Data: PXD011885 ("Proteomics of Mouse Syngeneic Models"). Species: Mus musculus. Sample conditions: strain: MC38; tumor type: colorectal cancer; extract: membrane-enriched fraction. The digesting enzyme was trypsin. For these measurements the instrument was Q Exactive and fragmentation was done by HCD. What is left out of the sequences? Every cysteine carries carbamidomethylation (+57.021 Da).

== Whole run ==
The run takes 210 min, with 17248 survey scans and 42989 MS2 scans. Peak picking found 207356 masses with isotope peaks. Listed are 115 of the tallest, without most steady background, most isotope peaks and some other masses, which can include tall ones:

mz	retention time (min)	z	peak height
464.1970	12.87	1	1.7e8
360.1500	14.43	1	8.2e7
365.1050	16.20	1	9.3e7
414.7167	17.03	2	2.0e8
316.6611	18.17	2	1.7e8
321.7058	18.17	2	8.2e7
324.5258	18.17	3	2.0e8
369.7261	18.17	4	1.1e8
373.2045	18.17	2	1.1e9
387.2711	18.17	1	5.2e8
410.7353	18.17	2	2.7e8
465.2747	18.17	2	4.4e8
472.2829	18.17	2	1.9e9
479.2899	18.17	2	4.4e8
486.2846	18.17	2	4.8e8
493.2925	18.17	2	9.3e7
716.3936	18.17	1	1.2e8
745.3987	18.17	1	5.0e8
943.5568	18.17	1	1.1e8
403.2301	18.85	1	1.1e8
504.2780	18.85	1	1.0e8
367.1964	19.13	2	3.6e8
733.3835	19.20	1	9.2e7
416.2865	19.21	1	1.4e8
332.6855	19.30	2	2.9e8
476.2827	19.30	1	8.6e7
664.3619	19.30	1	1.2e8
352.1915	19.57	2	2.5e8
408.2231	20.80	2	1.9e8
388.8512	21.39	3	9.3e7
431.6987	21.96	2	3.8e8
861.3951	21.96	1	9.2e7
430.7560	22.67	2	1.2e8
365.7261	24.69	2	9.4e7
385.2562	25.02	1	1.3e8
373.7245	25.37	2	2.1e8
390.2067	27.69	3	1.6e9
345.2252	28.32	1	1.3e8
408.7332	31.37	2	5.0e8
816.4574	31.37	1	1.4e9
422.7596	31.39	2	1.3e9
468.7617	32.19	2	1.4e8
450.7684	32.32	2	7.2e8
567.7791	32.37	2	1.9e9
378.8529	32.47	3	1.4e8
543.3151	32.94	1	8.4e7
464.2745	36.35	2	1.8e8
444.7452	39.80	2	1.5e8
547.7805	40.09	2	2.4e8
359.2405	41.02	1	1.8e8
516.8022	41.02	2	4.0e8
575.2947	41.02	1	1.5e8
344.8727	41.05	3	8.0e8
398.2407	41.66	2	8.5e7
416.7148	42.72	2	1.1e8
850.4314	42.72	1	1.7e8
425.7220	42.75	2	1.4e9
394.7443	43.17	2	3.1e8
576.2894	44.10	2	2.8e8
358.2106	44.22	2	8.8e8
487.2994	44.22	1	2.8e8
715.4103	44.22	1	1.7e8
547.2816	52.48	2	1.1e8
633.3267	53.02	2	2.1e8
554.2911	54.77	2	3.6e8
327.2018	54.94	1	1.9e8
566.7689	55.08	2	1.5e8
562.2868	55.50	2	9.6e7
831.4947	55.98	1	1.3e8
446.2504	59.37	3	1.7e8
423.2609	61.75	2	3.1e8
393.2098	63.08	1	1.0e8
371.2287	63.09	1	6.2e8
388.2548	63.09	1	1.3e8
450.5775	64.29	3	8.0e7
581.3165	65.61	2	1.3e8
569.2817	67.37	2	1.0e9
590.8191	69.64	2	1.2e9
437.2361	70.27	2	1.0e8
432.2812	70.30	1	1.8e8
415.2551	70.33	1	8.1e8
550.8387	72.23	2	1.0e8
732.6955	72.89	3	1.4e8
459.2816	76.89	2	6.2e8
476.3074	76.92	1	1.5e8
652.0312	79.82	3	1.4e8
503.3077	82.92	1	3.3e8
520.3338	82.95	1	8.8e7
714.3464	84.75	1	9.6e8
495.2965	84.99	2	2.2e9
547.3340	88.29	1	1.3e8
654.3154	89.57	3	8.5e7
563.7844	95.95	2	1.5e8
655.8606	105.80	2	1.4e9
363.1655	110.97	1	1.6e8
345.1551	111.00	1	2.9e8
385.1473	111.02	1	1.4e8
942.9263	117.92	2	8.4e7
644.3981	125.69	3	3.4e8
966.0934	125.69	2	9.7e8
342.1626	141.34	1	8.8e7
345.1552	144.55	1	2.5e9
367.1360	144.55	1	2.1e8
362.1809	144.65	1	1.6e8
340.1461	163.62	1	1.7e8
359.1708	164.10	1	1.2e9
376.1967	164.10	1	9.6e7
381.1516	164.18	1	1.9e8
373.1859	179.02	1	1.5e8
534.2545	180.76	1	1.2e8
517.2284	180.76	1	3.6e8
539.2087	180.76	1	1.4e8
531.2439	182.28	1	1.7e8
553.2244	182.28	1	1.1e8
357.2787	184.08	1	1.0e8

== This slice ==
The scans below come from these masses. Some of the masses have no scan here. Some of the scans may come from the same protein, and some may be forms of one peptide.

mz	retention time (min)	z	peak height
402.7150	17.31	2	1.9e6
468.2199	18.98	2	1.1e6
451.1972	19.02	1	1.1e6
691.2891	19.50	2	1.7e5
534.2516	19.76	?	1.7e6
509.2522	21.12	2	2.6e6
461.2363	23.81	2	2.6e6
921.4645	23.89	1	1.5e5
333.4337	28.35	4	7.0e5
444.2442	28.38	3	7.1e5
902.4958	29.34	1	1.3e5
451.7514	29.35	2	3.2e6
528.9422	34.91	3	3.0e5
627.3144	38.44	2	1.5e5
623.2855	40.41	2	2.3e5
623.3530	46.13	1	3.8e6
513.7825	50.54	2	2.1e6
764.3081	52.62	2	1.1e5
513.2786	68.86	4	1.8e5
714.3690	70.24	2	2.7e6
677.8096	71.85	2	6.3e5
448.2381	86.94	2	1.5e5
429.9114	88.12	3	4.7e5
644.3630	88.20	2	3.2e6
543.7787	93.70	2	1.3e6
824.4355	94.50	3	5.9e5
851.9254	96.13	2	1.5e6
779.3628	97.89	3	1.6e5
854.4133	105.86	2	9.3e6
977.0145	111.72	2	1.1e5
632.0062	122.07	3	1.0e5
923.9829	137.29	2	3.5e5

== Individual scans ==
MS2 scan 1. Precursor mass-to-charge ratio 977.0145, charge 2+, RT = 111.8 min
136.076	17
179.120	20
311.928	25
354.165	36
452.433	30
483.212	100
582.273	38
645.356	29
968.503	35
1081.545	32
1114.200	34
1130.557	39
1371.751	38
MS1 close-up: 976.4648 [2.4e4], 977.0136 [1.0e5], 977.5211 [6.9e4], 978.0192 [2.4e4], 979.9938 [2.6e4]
Fragment annotation: y10 = 1130.557, y12 +LK = 1371.751, b3 +[Gln->pyro-Glu]-QEI = 354.165, b4 +E = 483.212, b5 +V = 582.273, b9 = 1081.545, prec-NH3++ = 968.503
Putative peptide: [Gln->pyro-Glu]-QEIEVLKEEIGNAQLEK
Estimated probability: 0.90
Protein: Kinectin (Ktn1, Q61595)

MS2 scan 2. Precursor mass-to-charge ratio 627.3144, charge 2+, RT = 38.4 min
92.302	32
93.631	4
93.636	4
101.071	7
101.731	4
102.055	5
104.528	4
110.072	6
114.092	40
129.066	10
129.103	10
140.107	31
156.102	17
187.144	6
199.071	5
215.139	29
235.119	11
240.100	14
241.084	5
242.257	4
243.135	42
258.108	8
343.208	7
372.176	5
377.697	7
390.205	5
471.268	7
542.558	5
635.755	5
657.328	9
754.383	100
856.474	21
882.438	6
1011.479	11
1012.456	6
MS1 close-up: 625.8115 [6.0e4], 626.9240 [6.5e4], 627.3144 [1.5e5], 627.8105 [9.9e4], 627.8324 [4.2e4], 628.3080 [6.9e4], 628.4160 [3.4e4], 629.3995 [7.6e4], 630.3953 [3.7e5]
Fragment annotation: y3 +APR = 343.208, y4 +Q = 471.268, y6 +GE = 657.328, y7 +P = 754.383, y7++ = 377.697, y8 +Q = 882.438, y9 +E = 1011.479, b2 +LE = 243.135, b3 +E = 372.176, a2 = 215.139, int EQ-H2O = 240.100, int EQ = 258.108, Q immonium = 101.071, E immonium = 102.055
Putative peptide: LEEQPGEQAPR
Estimated probability: 0.99
Protein: Hepatoma-derived growth factor-related protein 2 (Hdgfl2, Q3UMU9)

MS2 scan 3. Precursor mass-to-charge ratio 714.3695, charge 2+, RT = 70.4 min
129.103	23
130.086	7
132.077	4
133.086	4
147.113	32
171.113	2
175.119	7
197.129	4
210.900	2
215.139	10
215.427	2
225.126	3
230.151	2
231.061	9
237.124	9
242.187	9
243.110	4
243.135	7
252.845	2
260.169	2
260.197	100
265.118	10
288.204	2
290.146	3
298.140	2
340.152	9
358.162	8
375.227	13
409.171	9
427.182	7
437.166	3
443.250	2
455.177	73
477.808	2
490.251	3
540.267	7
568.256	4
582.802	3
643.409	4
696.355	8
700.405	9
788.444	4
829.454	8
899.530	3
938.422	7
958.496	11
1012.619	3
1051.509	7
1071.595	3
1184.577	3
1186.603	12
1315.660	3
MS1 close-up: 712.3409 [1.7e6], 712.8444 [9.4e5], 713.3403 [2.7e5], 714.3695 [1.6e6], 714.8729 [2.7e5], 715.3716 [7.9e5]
Fragment annotation: -
Putative peptide: unknown

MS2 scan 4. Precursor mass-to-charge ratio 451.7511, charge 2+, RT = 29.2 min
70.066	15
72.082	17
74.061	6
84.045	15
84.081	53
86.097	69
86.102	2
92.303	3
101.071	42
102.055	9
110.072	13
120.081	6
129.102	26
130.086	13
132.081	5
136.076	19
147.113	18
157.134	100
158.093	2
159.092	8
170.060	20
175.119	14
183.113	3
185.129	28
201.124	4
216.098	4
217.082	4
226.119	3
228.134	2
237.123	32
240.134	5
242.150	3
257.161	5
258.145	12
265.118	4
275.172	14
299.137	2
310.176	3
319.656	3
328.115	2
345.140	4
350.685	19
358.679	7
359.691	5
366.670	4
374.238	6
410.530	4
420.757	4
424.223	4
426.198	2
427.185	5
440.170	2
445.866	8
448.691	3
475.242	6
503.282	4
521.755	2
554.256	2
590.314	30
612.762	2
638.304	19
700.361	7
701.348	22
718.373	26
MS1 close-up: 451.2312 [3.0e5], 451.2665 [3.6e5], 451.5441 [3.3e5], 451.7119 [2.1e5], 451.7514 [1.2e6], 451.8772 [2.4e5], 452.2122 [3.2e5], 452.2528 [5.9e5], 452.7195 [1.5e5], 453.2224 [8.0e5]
Fragment annotation: y1 +K = 147.113, y2 +Q = 275.172, y3 +V = 374.238, y4 +E = 503.282, y5 +S = 590.314, y6 +Q = 718.373, y6++ = 359.691, b2 +AL = 185.129, y1-H2O = 129.102, y1-NH3 = 130.086, y2-H2O = 257.161, y2-NH3 = 258.145, y6-H2O = 700.361, y6-NH3 = 701.348, y6-H2O++ = 350.685, a2 = 157.134, int QS = 216.098, int SE = 217.082, int VQ = 228.134, int LQ = 242.150, int QSE = 345.140, V immonium = 72.082, E-H2O immonium = 84.045, K-NH3 immonium = 84.081, L/I immonium = 86.097, Q immonium = 101.071, E immonium = 102.055
Putative peptide: ALQSEVQK
Estimated probability: 0.99
Protein: a variant or close relative of Kinectin (Ktn1, Q61595)

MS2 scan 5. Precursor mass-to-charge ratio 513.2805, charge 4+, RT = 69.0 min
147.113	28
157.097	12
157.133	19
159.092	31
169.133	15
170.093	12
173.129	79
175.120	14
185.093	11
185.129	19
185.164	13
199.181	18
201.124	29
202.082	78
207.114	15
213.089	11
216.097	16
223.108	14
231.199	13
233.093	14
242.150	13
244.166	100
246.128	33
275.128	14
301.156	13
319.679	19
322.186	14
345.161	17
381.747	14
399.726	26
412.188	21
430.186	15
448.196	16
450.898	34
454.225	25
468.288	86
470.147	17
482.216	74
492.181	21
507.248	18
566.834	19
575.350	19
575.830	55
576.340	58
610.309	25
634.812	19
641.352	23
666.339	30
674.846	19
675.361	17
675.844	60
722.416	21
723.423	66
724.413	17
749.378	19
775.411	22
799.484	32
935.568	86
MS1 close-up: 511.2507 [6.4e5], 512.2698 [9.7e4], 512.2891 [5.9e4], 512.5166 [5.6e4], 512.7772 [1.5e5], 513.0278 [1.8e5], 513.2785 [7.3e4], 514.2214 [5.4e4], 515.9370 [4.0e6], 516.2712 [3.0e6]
Fragment annotation: y1 +K = 147.113, y2 +P = 244.166, y8 = 935.568, y8++ = 468.288, y11++ +GGT = 575.830, y12++ +M = 641.352, b3 +CLA = 345.161, b4 +H = 482.216, b6 +LA = 666.339, y6-NH3 = 722.416, b7-H2O = 749.378, a2 = 246.128, a4 = 454.225, int GGT = 216.097, int LAH = 322.186, y6-NH3 isotope = 723.423
Putative peptide: CLAHLATMGGTPVERPLPK at M+2
Estimated probability: 0.90
Protein: E3 ubiquitin-protein ligase RNF213 (Rnf213, E9Q555)

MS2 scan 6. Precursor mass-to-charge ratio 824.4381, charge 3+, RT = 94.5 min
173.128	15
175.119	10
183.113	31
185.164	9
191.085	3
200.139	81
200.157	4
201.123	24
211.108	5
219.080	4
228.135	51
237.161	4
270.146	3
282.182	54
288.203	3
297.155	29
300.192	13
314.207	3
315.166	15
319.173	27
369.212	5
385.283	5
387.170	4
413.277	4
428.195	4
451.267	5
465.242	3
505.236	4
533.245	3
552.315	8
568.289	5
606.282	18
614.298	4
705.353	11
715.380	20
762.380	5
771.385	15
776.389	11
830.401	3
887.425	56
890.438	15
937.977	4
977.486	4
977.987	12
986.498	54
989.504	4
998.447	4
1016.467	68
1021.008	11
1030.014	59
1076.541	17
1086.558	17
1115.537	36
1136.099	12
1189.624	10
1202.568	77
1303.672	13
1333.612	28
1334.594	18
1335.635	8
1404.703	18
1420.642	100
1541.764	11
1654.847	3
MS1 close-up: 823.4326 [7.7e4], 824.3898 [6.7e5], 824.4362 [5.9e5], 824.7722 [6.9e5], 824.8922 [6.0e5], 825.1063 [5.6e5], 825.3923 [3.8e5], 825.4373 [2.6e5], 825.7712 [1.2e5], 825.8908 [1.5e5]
Fragment annotation: y1 +R = 175.119, y3 +GS = 319.173, y5 +AD = 505.236, y6 +T = 606.282, y7 +V = 705.353, y8 +A = 776.389, y9 +N = 890.438, y10 +V = 989.504, y11 +S = 1076.541, y12 +L = 1189.624, y13 +N = 1303.672, y14 +T = 1404.703, y15 +H = 1541.764, y15++ = 771.385, y16 +I = 1654.847, y18++ +GY = 937.977, y19++ +P = 986.498, y20++ +S = 1030.014, y21++ +I = 1086.558, y22++ +V = 1136.099, b2 +VT = 201.123, b3 +V = 300.192, b4 +I = 413.277, y15-H2O++ = 762.380, y19-H2O++ = 977.486, y19-NH3++ = 977.987, y20-H2O++ = 1021.008, b2-H2O = 183.113, b3-H2O = 282.182, a2 = 173.128, a4 = 385.283, int NL-CO = 200.139, int NL = 228.135, int NLS-H2O = 297.155, int TVI = 314.207, int NLS = 315.166, int PGYIH = 568.289
Putative peptide: VTVISPGYIHTNLSVNAVTADGSR
Estimated probability: 0.99
Protein: Dehydrogenase/reductase SDR family member 7B (Dhrs7b, Q99J47)

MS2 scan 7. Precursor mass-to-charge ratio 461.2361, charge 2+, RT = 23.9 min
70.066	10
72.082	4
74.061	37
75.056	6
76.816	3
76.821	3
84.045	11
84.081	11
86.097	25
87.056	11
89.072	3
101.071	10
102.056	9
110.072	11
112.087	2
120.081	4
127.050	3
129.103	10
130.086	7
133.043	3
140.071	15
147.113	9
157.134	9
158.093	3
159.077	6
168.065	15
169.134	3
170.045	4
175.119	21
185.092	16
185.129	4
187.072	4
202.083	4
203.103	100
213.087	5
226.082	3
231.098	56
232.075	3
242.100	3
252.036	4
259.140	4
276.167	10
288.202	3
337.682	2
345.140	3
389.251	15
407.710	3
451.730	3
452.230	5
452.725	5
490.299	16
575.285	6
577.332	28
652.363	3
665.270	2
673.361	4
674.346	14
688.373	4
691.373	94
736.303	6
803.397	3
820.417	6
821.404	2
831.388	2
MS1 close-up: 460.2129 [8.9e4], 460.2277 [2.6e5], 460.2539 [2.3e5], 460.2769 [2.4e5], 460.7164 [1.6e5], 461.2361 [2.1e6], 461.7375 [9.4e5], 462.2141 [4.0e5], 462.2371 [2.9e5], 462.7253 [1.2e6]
Fragment annotation: y1 +R = 175.119, y2 +T = 276.167, y3 +L = 389.251, y4 +T = 490.299, y5 +S = 577.332, y6 +N = 691.373, y7 +E = 820.417, b2 +TE = 231.098, b3 +N = 345.140, y1-NH3 = 158.093, y2-NH3 = 259.140, y6-H2O = 673.361, y6-NH3 = 674.346, y7-NH3 = 803.397, b2-H2O = 213.087, a1 = 74.061, a2 = 203.103, prec-H2O++ = 452.230, prec-NH3++ = 452.725, int NS = 202.083, E-H2O immonium = 84.045, L/I immonium = 86.097, N immonium = 87.056, E immonium = 102.056, R-NH3 immonium = 112.087
Putative peptide: TENSTLTR
Estimated probability: 0.99
Protein: Kinectin (Ktn1, Q61595)

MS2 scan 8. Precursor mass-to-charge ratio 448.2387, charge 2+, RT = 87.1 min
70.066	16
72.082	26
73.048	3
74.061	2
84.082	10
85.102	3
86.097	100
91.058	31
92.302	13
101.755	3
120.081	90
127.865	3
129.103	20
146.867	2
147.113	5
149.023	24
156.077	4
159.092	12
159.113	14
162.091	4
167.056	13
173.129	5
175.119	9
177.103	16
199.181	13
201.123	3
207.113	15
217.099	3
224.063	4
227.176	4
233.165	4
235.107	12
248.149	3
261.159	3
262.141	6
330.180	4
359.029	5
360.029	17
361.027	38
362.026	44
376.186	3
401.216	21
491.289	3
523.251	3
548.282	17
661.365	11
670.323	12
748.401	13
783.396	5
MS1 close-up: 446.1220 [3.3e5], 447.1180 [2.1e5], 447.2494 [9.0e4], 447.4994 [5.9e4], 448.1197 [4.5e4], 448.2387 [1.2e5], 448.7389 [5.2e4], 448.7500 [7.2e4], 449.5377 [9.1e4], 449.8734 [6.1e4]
Fragment annotation: y1 +R = 175.119, y3 +PE = 401.216, y4 +F = 548.282, y5 +L = 661.365, y6 +S = 748.401, b2 +FS = 235.107, b2-H2O = 217.099, b3-H2O = 330.180, a2 = 207.113, int SL-CO = 173.129, int SL = 201.123, int LF-CO = 233.165, int LF = 261.159, P immonium = 70.066, L/I immonium = 86.097, F immonium = 120.081
Putative peptide: FSLFPER
Estimated probability: 0.99
Protein: Integrin alpha-6 (Itga6, Q61739)

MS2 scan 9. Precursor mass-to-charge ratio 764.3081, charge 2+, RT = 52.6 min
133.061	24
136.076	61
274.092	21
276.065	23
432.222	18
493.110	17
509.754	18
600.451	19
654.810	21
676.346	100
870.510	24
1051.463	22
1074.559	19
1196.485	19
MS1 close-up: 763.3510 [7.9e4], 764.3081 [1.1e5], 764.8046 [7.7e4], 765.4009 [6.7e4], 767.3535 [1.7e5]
Fragment annotation: y4 = 432.222, y6 +PF = 676.346, y10 = 1051.463, b2 +DC = 276.065
Putative peptide: DCSNGCSAPFAGER
Estimated probability: 0.90
Protein: Branched-chain-amino-acid aminotransferase, cytosolic (Bcat1, P24288)

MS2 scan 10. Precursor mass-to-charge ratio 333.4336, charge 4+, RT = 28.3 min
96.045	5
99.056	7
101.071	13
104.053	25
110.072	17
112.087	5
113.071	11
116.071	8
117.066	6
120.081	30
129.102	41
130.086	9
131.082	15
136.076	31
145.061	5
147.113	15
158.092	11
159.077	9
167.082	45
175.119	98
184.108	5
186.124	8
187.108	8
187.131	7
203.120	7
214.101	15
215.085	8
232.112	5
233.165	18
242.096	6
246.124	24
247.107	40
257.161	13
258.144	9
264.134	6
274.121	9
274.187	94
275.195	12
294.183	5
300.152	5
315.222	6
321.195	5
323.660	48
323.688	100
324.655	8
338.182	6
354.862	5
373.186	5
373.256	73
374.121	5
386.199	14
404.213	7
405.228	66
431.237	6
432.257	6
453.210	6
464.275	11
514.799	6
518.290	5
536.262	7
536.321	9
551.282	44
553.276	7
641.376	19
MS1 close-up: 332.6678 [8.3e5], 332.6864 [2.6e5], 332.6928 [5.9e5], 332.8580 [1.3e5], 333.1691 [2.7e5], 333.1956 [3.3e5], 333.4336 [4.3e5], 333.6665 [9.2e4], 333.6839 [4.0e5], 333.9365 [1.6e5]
Fragment annotation: y1 +K = 147.113, y2 +F = 294.183, y3 +H = 431.237, y5 +PL = 641.376, y5++ = 321.195, y6+++ +K = 257.161, y8++ +TG = 464.275, y9++ +T = 514.799, b2 +GT = 159.077, y1-H2O = 129.102, y1-NH3 = 130.086, a2 = 131.082, H immonium = 110.072, F immonium = 120.081
Putative peptide: GTGSTTGKPLHFK
Estimated probability: 0.90
Protein: Peptidyl-prolyl cis-trans isomerase D (Ppid, Q9CR16)

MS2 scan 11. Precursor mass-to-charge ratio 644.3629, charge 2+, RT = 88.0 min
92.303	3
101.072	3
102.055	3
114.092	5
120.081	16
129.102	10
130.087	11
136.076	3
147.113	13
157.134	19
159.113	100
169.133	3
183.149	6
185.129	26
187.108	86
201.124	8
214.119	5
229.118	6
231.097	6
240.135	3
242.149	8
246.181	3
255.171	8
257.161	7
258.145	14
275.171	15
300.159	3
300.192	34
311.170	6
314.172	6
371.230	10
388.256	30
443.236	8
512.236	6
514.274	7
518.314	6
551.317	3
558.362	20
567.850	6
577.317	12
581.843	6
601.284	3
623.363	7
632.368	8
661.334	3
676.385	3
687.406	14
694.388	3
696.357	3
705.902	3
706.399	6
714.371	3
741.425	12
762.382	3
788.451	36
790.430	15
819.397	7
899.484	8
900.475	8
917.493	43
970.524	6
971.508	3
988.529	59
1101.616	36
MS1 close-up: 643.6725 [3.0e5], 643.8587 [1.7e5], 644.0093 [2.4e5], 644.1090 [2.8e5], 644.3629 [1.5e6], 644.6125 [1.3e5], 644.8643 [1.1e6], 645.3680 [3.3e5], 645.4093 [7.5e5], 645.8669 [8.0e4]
Fragment annotation: y1 +K = 147.113, y2 +Q = 275.171, y3 +L = 388.256, y5 +GI = 558.362, y6 +E = 687.406, y7 +T = 788.451, y8 +E = 917.493, y9 +A = 988.529, y10 +L = 1101.616, y10++ = 551.317, b2 +SV = 187.108, b3 +L = 300.192, b4 +A = 371.230, b9 = 900.475, y1-H2O = 129.102, y1-NH3 = 130.087, y2-H2O = 257.161, y2-NH3 = 258.145, y8-H2O = 899.484, y9-H2O = 970.524, y9-NH3 = 971.508, a2 = 159.113, int LA-CO = 157.134, int LA = 185.129, int ET = 231.097, int LQ = 242.149, int LAE = 314.172, Q immonium = 101.072, E immonium = 102.055
Putative peptide: SVLAETEGILQK
Estimated probability: 0.99
Protein: Kinectin (Ktn1, Q61595)

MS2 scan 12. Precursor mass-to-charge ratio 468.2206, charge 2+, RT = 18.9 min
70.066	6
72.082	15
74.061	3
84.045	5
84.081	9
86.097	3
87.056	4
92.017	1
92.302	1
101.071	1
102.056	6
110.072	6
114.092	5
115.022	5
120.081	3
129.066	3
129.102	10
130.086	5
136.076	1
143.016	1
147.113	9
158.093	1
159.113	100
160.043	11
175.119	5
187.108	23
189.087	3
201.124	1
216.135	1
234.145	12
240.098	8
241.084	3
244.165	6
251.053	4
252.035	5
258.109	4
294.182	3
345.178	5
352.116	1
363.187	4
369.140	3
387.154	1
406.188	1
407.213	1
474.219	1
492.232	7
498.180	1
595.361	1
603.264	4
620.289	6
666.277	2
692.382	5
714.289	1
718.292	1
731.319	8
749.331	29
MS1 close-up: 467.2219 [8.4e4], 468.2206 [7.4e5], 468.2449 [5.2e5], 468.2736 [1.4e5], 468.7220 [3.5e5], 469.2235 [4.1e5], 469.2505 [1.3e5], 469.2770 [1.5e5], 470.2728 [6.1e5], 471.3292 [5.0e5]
Fragment annotation: y1 +K = 147.113, y2 +S = 234.145, y3 +E = 363.187, y4 +E = 492.232, y5 +Q = 620.289, y6 +E = 749.331, b2 +SV = 187.108, y1-H2O = 129.102, y1-NH3 = 130.086, y2-H2O = 216.135, y3-H2O = 345.178, y4-H2O = 474.219, y5-NH3 = 603.264, y6-H2O = 731.319, a2 = 159.113, int EQ-H2O = 240.098, int EQ = 258.109, int EQE-H2O = 369.140, int EQE = 387.154, V immonium = 72.082, E-H2O immonium = 84.045, K-NH3 immonium = 84.081, Q immonium = 101.071, E immonium = 102.056
Putative peptide: SVEQEESK
Estimated probability: 0.99
Protein: Kinectin (Ktn1, Q61595)

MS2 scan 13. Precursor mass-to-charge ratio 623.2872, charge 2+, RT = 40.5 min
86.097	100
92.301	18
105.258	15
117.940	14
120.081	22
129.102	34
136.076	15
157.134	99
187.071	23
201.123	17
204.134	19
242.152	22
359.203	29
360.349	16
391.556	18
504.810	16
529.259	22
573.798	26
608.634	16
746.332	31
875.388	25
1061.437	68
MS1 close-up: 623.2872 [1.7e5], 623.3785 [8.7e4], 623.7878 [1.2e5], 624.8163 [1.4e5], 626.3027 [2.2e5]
Fragment annotation: y3 +PSR = 359.203, y6 +EEE = 746.332, y7 +E = 875.388, y9 +GE = 1061.437, b3 +ALG = 242.152, a2 = 157.134, int GE = 187.071, L/I immonium = 86.097
Putative peptide: ALGEEEEEPSR
Estimated probability: 0.99
Protein: Zinc finger protein 428 (Znf428, Q8C1M2)

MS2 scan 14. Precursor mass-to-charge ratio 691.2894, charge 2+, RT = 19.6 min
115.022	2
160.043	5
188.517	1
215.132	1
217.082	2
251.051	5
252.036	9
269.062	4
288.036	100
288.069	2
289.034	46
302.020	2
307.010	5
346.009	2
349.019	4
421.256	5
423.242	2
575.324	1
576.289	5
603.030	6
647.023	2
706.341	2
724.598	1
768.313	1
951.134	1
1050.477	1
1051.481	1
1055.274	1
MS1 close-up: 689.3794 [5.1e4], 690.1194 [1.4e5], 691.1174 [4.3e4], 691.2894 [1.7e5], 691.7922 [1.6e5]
Fragment annotation: y6 = 706.341, y9 +SQE = 1050.477, b2 +TD = 217.082, y9 isotope = 1051.481
Putative peptide: TDDSQETQDSQK
Estimated probability: 0.90
Protein: DNA replication licensing factor MCM3 (Mcm3, P25206)

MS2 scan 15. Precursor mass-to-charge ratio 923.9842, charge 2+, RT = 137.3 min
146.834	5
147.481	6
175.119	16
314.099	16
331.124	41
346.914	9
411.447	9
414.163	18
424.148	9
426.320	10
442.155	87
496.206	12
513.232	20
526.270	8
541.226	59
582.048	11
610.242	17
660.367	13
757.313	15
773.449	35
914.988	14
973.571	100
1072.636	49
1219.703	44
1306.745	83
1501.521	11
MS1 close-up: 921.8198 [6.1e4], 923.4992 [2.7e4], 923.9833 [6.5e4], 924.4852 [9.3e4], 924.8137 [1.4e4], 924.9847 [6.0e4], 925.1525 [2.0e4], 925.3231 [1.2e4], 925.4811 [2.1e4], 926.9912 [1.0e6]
Fragment annotation: y1 +R = 175.119, y5 = 660.367, y6 +I = 773.449, y8 +SL = 973.571, y9 +V = 1072.636, y10 +F = 1219.703, y11 +S = 1306.745, b3 +[Gln->pyro-Glu]-QSD = 314.099, b4 +Q = 442.155, b5 +V = 541.226, b4-H2O = 424.148, b6-H2O = 610.242, b7-H2O = 757.313, a4 = 414.163, a5 = 513.232, int SDQ = 331.124
Putative peptide: [Gln->pyro-Glu]-QSDQVSFVSLIEDLKR
Estimated probability: 0.99
Protein: Kinectin (Ktn1, Q61595)

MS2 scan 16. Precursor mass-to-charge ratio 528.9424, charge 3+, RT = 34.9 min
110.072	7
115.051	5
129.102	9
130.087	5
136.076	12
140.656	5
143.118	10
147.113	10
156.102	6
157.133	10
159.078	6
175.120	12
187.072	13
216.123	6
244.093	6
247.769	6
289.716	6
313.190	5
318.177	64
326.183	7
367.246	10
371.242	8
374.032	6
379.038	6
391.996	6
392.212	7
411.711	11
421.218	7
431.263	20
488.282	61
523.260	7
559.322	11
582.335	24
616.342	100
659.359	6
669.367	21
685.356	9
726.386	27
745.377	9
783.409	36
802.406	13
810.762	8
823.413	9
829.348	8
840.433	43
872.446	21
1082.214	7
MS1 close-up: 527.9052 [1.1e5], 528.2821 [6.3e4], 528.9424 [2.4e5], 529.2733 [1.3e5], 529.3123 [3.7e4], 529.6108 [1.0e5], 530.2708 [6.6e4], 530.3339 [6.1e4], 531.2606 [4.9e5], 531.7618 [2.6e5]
Fragment annotation: y1 +K = 147.113, y4 +GGG = 318.177, y5 +L = 431.263, y6 +G = 488.282, y7 +A = 559.322, y8 +G = 616.342, y9 +E = 745.377, y10 +G = 802.406, b3 +RPI = 367.246, b6 +TGG = 582.335, b7 +S = 669.367, b8 +G = 726.386, b9 +G = 783.409, b9++ = 392.212, b10 +G = 840.433, y1-H2O = 129.102, y1-NH3 = 130.087, y11-H2O++ = 421.218, b3-H2O++ = 175.120, b7-H2O++ = 326.183, b10-NH3 = 823.413, b10-H2O++ = 411.711, prec-NH3+++ = 523.260, int GG = 115.051, int TG = 159.078, int GE = 187.072, int GGE = 244.093
Putative peptide: RPITGGSGGGEGAGLGGGK
Estimated probability: 0.99
Protein: Four and a half LIM domains protein 3 (Fhl3, Q9R059)

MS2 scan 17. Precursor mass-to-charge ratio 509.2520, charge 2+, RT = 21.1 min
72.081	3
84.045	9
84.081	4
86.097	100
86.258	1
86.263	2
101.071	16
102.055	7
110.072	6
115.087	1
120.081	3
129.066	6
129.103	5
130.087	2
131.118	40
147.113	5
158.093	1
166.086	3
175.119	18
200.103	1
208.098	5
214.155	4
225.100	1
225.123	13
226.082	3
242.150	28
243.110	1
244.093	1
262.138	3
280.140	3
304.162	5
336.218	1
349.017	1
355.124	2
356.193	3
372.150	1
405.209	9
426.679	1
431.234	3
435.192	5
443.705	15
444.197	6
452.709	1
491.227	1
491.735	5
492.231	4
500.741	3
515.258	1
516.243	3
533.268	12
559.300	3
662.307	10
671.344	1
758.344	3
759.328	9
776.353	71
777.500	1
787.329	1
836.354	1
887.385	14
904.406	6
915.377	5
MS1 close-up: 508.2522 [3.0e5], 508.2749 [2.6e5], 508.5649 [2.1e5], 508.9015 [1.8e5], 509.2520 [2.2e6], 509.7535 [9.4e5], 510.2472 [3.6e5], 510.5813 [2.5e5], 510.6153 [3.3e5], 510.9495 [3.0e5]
Fragment annotation: y1 +R = 175.119, y2 +E = 304.162, y3 +T = 405.209, y4 +Q = 533.268, y5 +E = 662.307, y6 +N = 776.353, y7 +Q = 904.406, y7++ = 452.709, b2 +LQ = 242.150, b3 +N = 356.193, y1-NH3 = 158.093, y4-H2O = 515.258, y4-NH3 = 516.243, y6-H2O = 758.344, y6-NH3 = 759.328, y7-NH3 = 887.385, y7-H2O++ = 443.705, y7-NH3++ = 444.197, b2-NH3 = 225.123, a2 = 214.155, prec-NH3++ = 500.741, int NE-H2O = 226.082, int QN = 243.110, int NE = 244.093, int QNE = 372.150, E-H2O immonium = 84.045, L/I immonium = 86.097, Q immonium = 101.071, E immonium = 102.055
Putative peptide: LQNEQTER
Estimated probability: 0.99
Protein: Kinectin (Ktn1, Q61595)

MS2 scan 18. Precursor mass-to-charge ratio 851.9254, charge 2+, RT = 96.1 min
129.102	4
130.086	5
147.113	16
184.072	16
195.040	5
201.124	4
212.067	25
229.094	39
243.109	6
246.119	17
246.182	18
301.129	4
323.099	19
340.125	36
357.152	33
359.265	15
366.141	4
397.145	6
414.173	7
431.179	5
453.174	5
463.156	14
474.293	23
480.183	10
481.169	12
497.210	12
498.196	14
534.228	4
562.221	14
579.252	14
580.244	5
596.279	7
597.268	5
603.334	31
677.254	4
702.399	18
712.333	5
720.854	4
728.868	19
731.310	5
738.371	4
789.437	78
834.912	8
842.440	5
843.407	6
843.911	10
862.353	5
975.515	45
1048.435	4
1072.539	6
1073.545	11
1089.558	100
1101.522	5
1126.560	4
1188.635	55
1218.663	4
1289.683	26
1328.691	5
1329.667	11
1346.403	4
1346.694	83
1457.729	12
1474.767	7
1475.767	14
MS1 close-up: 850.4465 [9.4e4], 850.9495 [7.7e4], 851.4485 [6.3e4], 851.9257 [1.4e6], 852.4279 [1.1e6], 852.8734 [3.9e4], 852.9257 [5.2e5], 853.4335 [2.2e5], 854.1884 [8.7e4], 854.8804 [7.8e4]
Fragment annotation: y1 +K = 147.113, y2 +V = 246.182, y3 +I = 359.265, y4 +D = 474.293, y5 +E = 603.334, y6 +V = 702.399, y7 +S = 789.437, y8 +W = 975.515, y9 +N = 1089.558, y10 +V = 1188.635, y11 +T = 1289.683, y12 +G = 1346.694, y13 +Q = 1474.767, b2 +NN = 229.094, b3 +Q = 357.152, b4 +G = 414.173, y1-H2O = 129.102, y1-NH3 = 130.086, y9-NH3 = 1072.539, y12-H2O = 1328.691, y12-NH3 = 1329.667, y13-NH3 = 1457.729, b2-NH3 = 212.067, b3-NH3 = 340.125, b4-NH3 = 397.145, b5-H2O = 497.210, b5-NH3 = 498.196, b6-H2O = 596.279, b6-NH3 = 597.268, prec-NH3++ = 843.407, int TV = 201.124, int NQ = 243.109, int NW = 301.129, int SVED = 431.179, prec-NH3++ isotope = 843.911
Putative peptide: NNQGTVNWSVEDIVK
Estimated probability: 0.99
Protein: Importin subunit alpha-1 (Kpna2, P52293)

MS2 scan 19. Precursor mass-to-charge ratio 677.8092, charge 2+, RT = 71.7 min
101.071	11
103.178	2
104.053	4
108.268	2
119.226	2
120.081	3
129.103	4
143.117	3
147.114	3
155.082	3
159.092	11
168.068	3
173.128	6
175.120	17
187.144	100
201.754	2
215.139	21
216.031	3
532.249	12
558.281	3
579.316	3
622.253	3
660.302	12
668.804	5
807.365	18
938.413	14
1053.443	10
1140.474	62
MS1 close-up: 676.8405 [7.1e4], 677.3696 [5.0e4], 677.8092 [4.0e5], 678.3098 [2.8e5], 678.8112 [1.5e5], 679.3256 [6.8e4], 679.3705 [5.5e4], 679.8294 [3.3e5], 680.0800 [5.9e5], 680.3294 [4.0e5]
Fragment annotation: y1 +R = 175.120, y4 +NQD = 532.249, y5 +Q = 660.302, y6 +F = 807.365, y7 +M = 938.413, y8 +D = 1053.443, y9 +S = 1140.474, b2 +TI = 215.139, a2 = 187.144, prec-H2O++ = 668.804, Q immonium = 101.071, M immonium = 104.053, F immonium = 120.081
Putative peptide: TISDMFQNQDR
Estimated probability: 0.99
Protein: Peptidyl-prolyl cis-trans isomerase FKBP10 (Fkbp10, Q61576)

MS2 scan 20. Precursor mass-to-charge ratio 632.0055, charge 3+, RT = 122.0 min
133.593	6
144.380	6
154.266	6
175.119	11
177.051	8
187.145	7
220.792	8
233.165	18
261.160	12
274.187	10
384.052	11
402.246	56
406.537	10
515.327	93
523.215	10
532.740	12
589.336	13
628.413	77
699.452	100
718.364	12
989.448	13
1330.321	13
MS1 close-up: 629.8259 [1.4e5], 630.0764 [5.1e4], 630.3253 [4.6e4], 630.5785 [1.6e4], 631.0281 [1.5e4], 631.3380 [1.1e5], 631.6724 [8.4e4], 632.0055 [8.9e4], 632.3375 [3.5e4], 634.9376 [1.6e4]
Fragment annotation: -
Putative peptide: unassigned
Some peaks fit a peptide that may have been co-isolated: FLSQIESDCLALLQVR (3+), giving y1 = 175.119, b2 = 261.160, y2 = 274.187, y3 = 402.246, y4 = 515.327, b5 = 589.336, y5 = 628.413, y6 = 699.452

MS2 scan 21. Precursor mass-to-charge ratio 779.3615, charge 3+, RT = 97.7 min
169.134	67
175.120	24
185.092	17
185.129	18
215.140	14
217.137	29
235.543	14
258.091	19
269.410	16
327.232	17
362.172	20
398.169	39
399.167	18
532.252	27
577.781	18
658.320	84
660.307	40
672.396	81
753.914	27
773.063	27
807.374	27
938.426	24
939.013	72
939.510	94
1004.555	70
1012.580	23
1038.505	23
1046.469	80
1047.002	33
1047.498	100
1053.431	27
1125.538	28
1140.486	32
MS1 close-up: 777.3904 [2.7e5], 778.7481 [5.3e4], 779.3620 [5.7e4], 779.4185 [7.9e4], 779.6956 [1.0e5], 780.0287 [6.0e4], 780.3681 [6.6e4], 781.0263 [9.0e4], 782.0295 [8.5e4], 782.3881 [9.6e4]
Against scan 19, the neutral mass is about 981.46 Da heavier. Shared peaks include that scan's y1, y4, y5, y6, y7, y8 and y9.
Fragment annotation: y1 +R = 175.120, y4 +NQD = 532.252, y5 +Q = 660.307, y6 +F = 807.374, y7 +M = 938.426, y8 +D = 1053.431, y9 +S = 1140.486, y18++ = 1046.469, a2 = 217.137, int PGQD = 398.169
Putative peptide: LMPGQDPDKTISDMFQNQDR
Estimated probability: 0.90
Protein: Peptidyl-prolyl cis-trans isomerase FKBP10 (Fkbp10, Q61576)

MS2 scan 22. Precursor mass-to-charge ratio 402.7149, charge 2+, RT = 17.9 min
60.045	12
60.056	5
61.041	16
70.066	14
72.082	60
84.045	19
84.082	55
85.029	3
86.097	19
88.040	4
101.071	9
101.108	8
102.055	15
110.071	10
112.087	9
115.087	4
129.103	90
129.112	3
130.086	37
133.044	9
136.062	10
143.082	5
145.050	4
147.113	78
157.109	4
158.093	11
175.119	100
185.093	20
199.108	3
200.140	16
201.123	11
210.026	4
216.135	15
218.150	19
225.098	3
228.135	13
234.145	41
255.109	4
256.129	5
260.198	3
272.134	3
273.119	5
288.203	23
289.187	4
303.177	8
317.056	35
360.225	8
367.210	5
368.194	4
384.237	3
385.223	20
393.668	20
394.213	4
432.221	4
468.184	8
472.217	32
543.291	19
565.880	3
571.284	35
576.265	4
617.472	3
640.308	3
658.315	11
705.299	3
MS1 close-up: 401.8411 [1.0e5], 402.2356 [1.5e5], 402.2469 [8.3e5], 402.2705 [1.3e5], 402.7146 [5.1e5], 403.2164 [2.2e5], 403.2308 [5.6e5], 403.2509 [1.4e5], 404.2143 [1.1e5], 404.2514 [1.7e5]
Fragment annotation: y1 +K = 147.113, y2 +S = 234.145, b4 = 472.217, b5 +V = 571.284, b6 +S = 658.315, y1-H2O = 129.103, y1-NH3 = 130.086, y2-H2O = 216.135, b6-H2O = 640.308, a1 = 129.112, a5 = 543.291, S immonium = 60.045, V immonium = 72.082, E-H2O immonium = 84.045, K-NH3 immonium = 84.082, D immonium = 88.040, K immonium = 101.108, E immonium = 102.055, R-NH3 immonium = 112.087
Putative peptide: REDAVSK
Estimated probability: 0.70
Protein: Translocon-associated protein subunit gamma (Ssr3, Q9DCF9), if the peptide is right

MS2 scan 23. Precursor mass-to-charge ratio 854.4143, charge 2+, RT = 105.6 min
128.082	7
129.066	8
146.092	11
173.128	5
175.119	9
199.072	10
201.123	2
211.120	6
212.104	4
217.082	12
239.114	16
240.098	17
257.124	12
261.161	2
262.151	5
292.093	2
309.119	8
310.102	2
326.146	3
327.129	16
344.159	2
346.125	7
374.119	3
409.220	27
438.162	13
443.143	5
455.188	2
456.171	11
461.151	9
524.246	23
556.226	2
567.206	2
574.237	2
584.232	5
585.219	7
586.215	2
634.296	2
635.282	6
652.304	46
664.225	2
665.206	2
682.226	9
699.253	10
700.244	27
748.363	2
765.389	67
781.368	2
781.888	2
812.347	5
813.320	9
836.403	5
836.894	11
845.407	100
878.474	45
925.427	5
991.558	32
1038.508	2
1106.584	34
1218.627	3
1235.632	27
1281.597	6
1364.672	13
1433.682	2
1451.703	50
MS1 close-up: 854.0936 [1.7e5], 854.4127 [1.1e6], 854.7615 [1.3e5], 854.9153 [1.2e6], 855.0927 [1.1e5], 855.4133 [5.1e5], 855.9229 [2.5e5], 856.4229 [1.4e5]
Fragment annotation: y1 +R = 175.119, y2 +S = 262.151, y3 +F = 409.220, y4 +D = 524.246, y5 +Q = 652.304, y6 +L = 765.389, y7 +L = 878.474, y8 +L = 991.558, y9 +D = 1106.584, y10 +E = 1235.632, y11 +E = 1364.672, y12 +S = 1451.703, b2 +QQ = 257.124, b3 +S = 344.159, y5-H2O = 634.296, y5-NH3 = 635.282, y6-NH3 = 748.363, y12-H2O = 1433.682, b2-H2O = 239.114, b2-NH3 = 240.098, b3-H2O = 326.146, b3-NH3 = 327.129, b4-H2O = 455.188, b4-NH3 = 456.171, b5-H2O = 584.232, b5-NH3 = 585.219, b6-H2O = 699.253, b6-NH3 = 700.244, b7-H2O = 812.347, b7-NH3 = 813.320, b8-H2O = 925.427, b9-H2O = 1038.508, b11-H2O = 1281.597, prec-H2O++ = 845.407, int SE-H2O = 199.072, int SE = 217.082, int SEE = 346.125, int EED = 374.119, int SEED = 461.151
Putative peptide: QQSEEDLLLQDFSR
Estimated probability: 0.99
Protein: Translocon-associated protein subunit gamma (Ssr3, Q9DCF9)

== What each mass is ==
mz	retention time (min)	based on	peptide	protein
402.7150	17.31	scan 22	REDAVSK (uncertain)	Ssr3, if the peptide is right
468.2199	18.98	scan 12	SVEQEESK	Ktn1
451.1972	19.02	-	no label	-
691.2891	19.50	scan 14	TDDSQETQDSQK	Mcm3
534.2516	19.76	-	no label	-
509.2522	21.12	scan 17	LQNEQTER	Ktn1
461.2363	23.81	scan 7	TENSTLTR	Ktn1
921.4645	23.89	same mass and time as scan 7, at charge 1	TENSTLTR	Ktn1
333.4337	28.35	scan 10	GTGSTTGKPLHFK	Ppid
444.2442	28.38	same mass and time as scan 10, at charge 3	GTGSTTGKPLHFK	Ppid
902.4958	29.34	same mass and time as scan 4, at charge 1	ALQSEVQK	a variant or close relative of Ktn1
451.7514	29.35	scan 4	ALQSEVQK	a variant or close relative of Ktn1
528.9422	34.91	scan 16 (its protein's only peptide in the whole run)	RPITGGSGGGEGAGLGGGK	Fhl3 (rests on one peptide)
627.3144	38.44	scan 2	LEEQPGEQAPR	Hdgfl2
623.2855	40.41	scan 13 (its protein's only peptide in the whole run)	ALGEEEEEPSR	Znf428 (rests on one peptide)
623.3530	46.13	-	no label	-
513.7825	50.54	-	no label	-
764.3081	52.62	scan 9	DCSNGCSAPFAGER	Bcat1
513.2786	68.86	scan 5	CLAHLATMGGTPVERPLPK at M+2	Rnf213
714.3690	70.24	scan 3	no label	-
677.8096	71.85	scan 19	TISDMFQNQDR	Fkbp10
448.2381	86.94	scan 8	FSLFPER	Itga6
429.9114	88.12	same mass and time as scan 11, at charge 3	SVLAETEGILQK	Ktn1
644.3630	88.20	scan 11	SVLAETEGILQK	Ktn1
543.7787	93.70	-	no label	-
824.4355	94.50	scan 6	VTVISPGYIHTNLSVNAVTADGSR	Dhrs7b
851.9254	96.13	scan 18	NNQGTVNWSVEDIVK	Kpna2
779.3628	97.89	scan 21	LMPGQDPDKTISDMFQNQDR	Fkbp10
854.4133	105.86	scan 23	QQSEEDLLLQDFSR	Ssr3
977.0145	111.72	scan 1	[Gln->pyro-Glu]-QEIEVLKEEIGNAQLEK	Ktn1
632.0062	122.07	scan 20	no label	-
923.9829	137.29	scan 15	[Gln->pyro-Glu]-QSDQVSFVSLIEDLKR	Ktn1

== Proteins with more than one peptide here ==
- Scans 1, 4, 7, 11, 12, 15 and 17: 7 peptides of Kinectin (Ktn1, Q61595) or of its close relatives.
- Scans 19 and 21: 2 peptides of Peptidyl-prolyl cis-trans isomerase FKBP10 (Fkbp10, Q61576). These scans cover residues 536-555 of its 581 residues.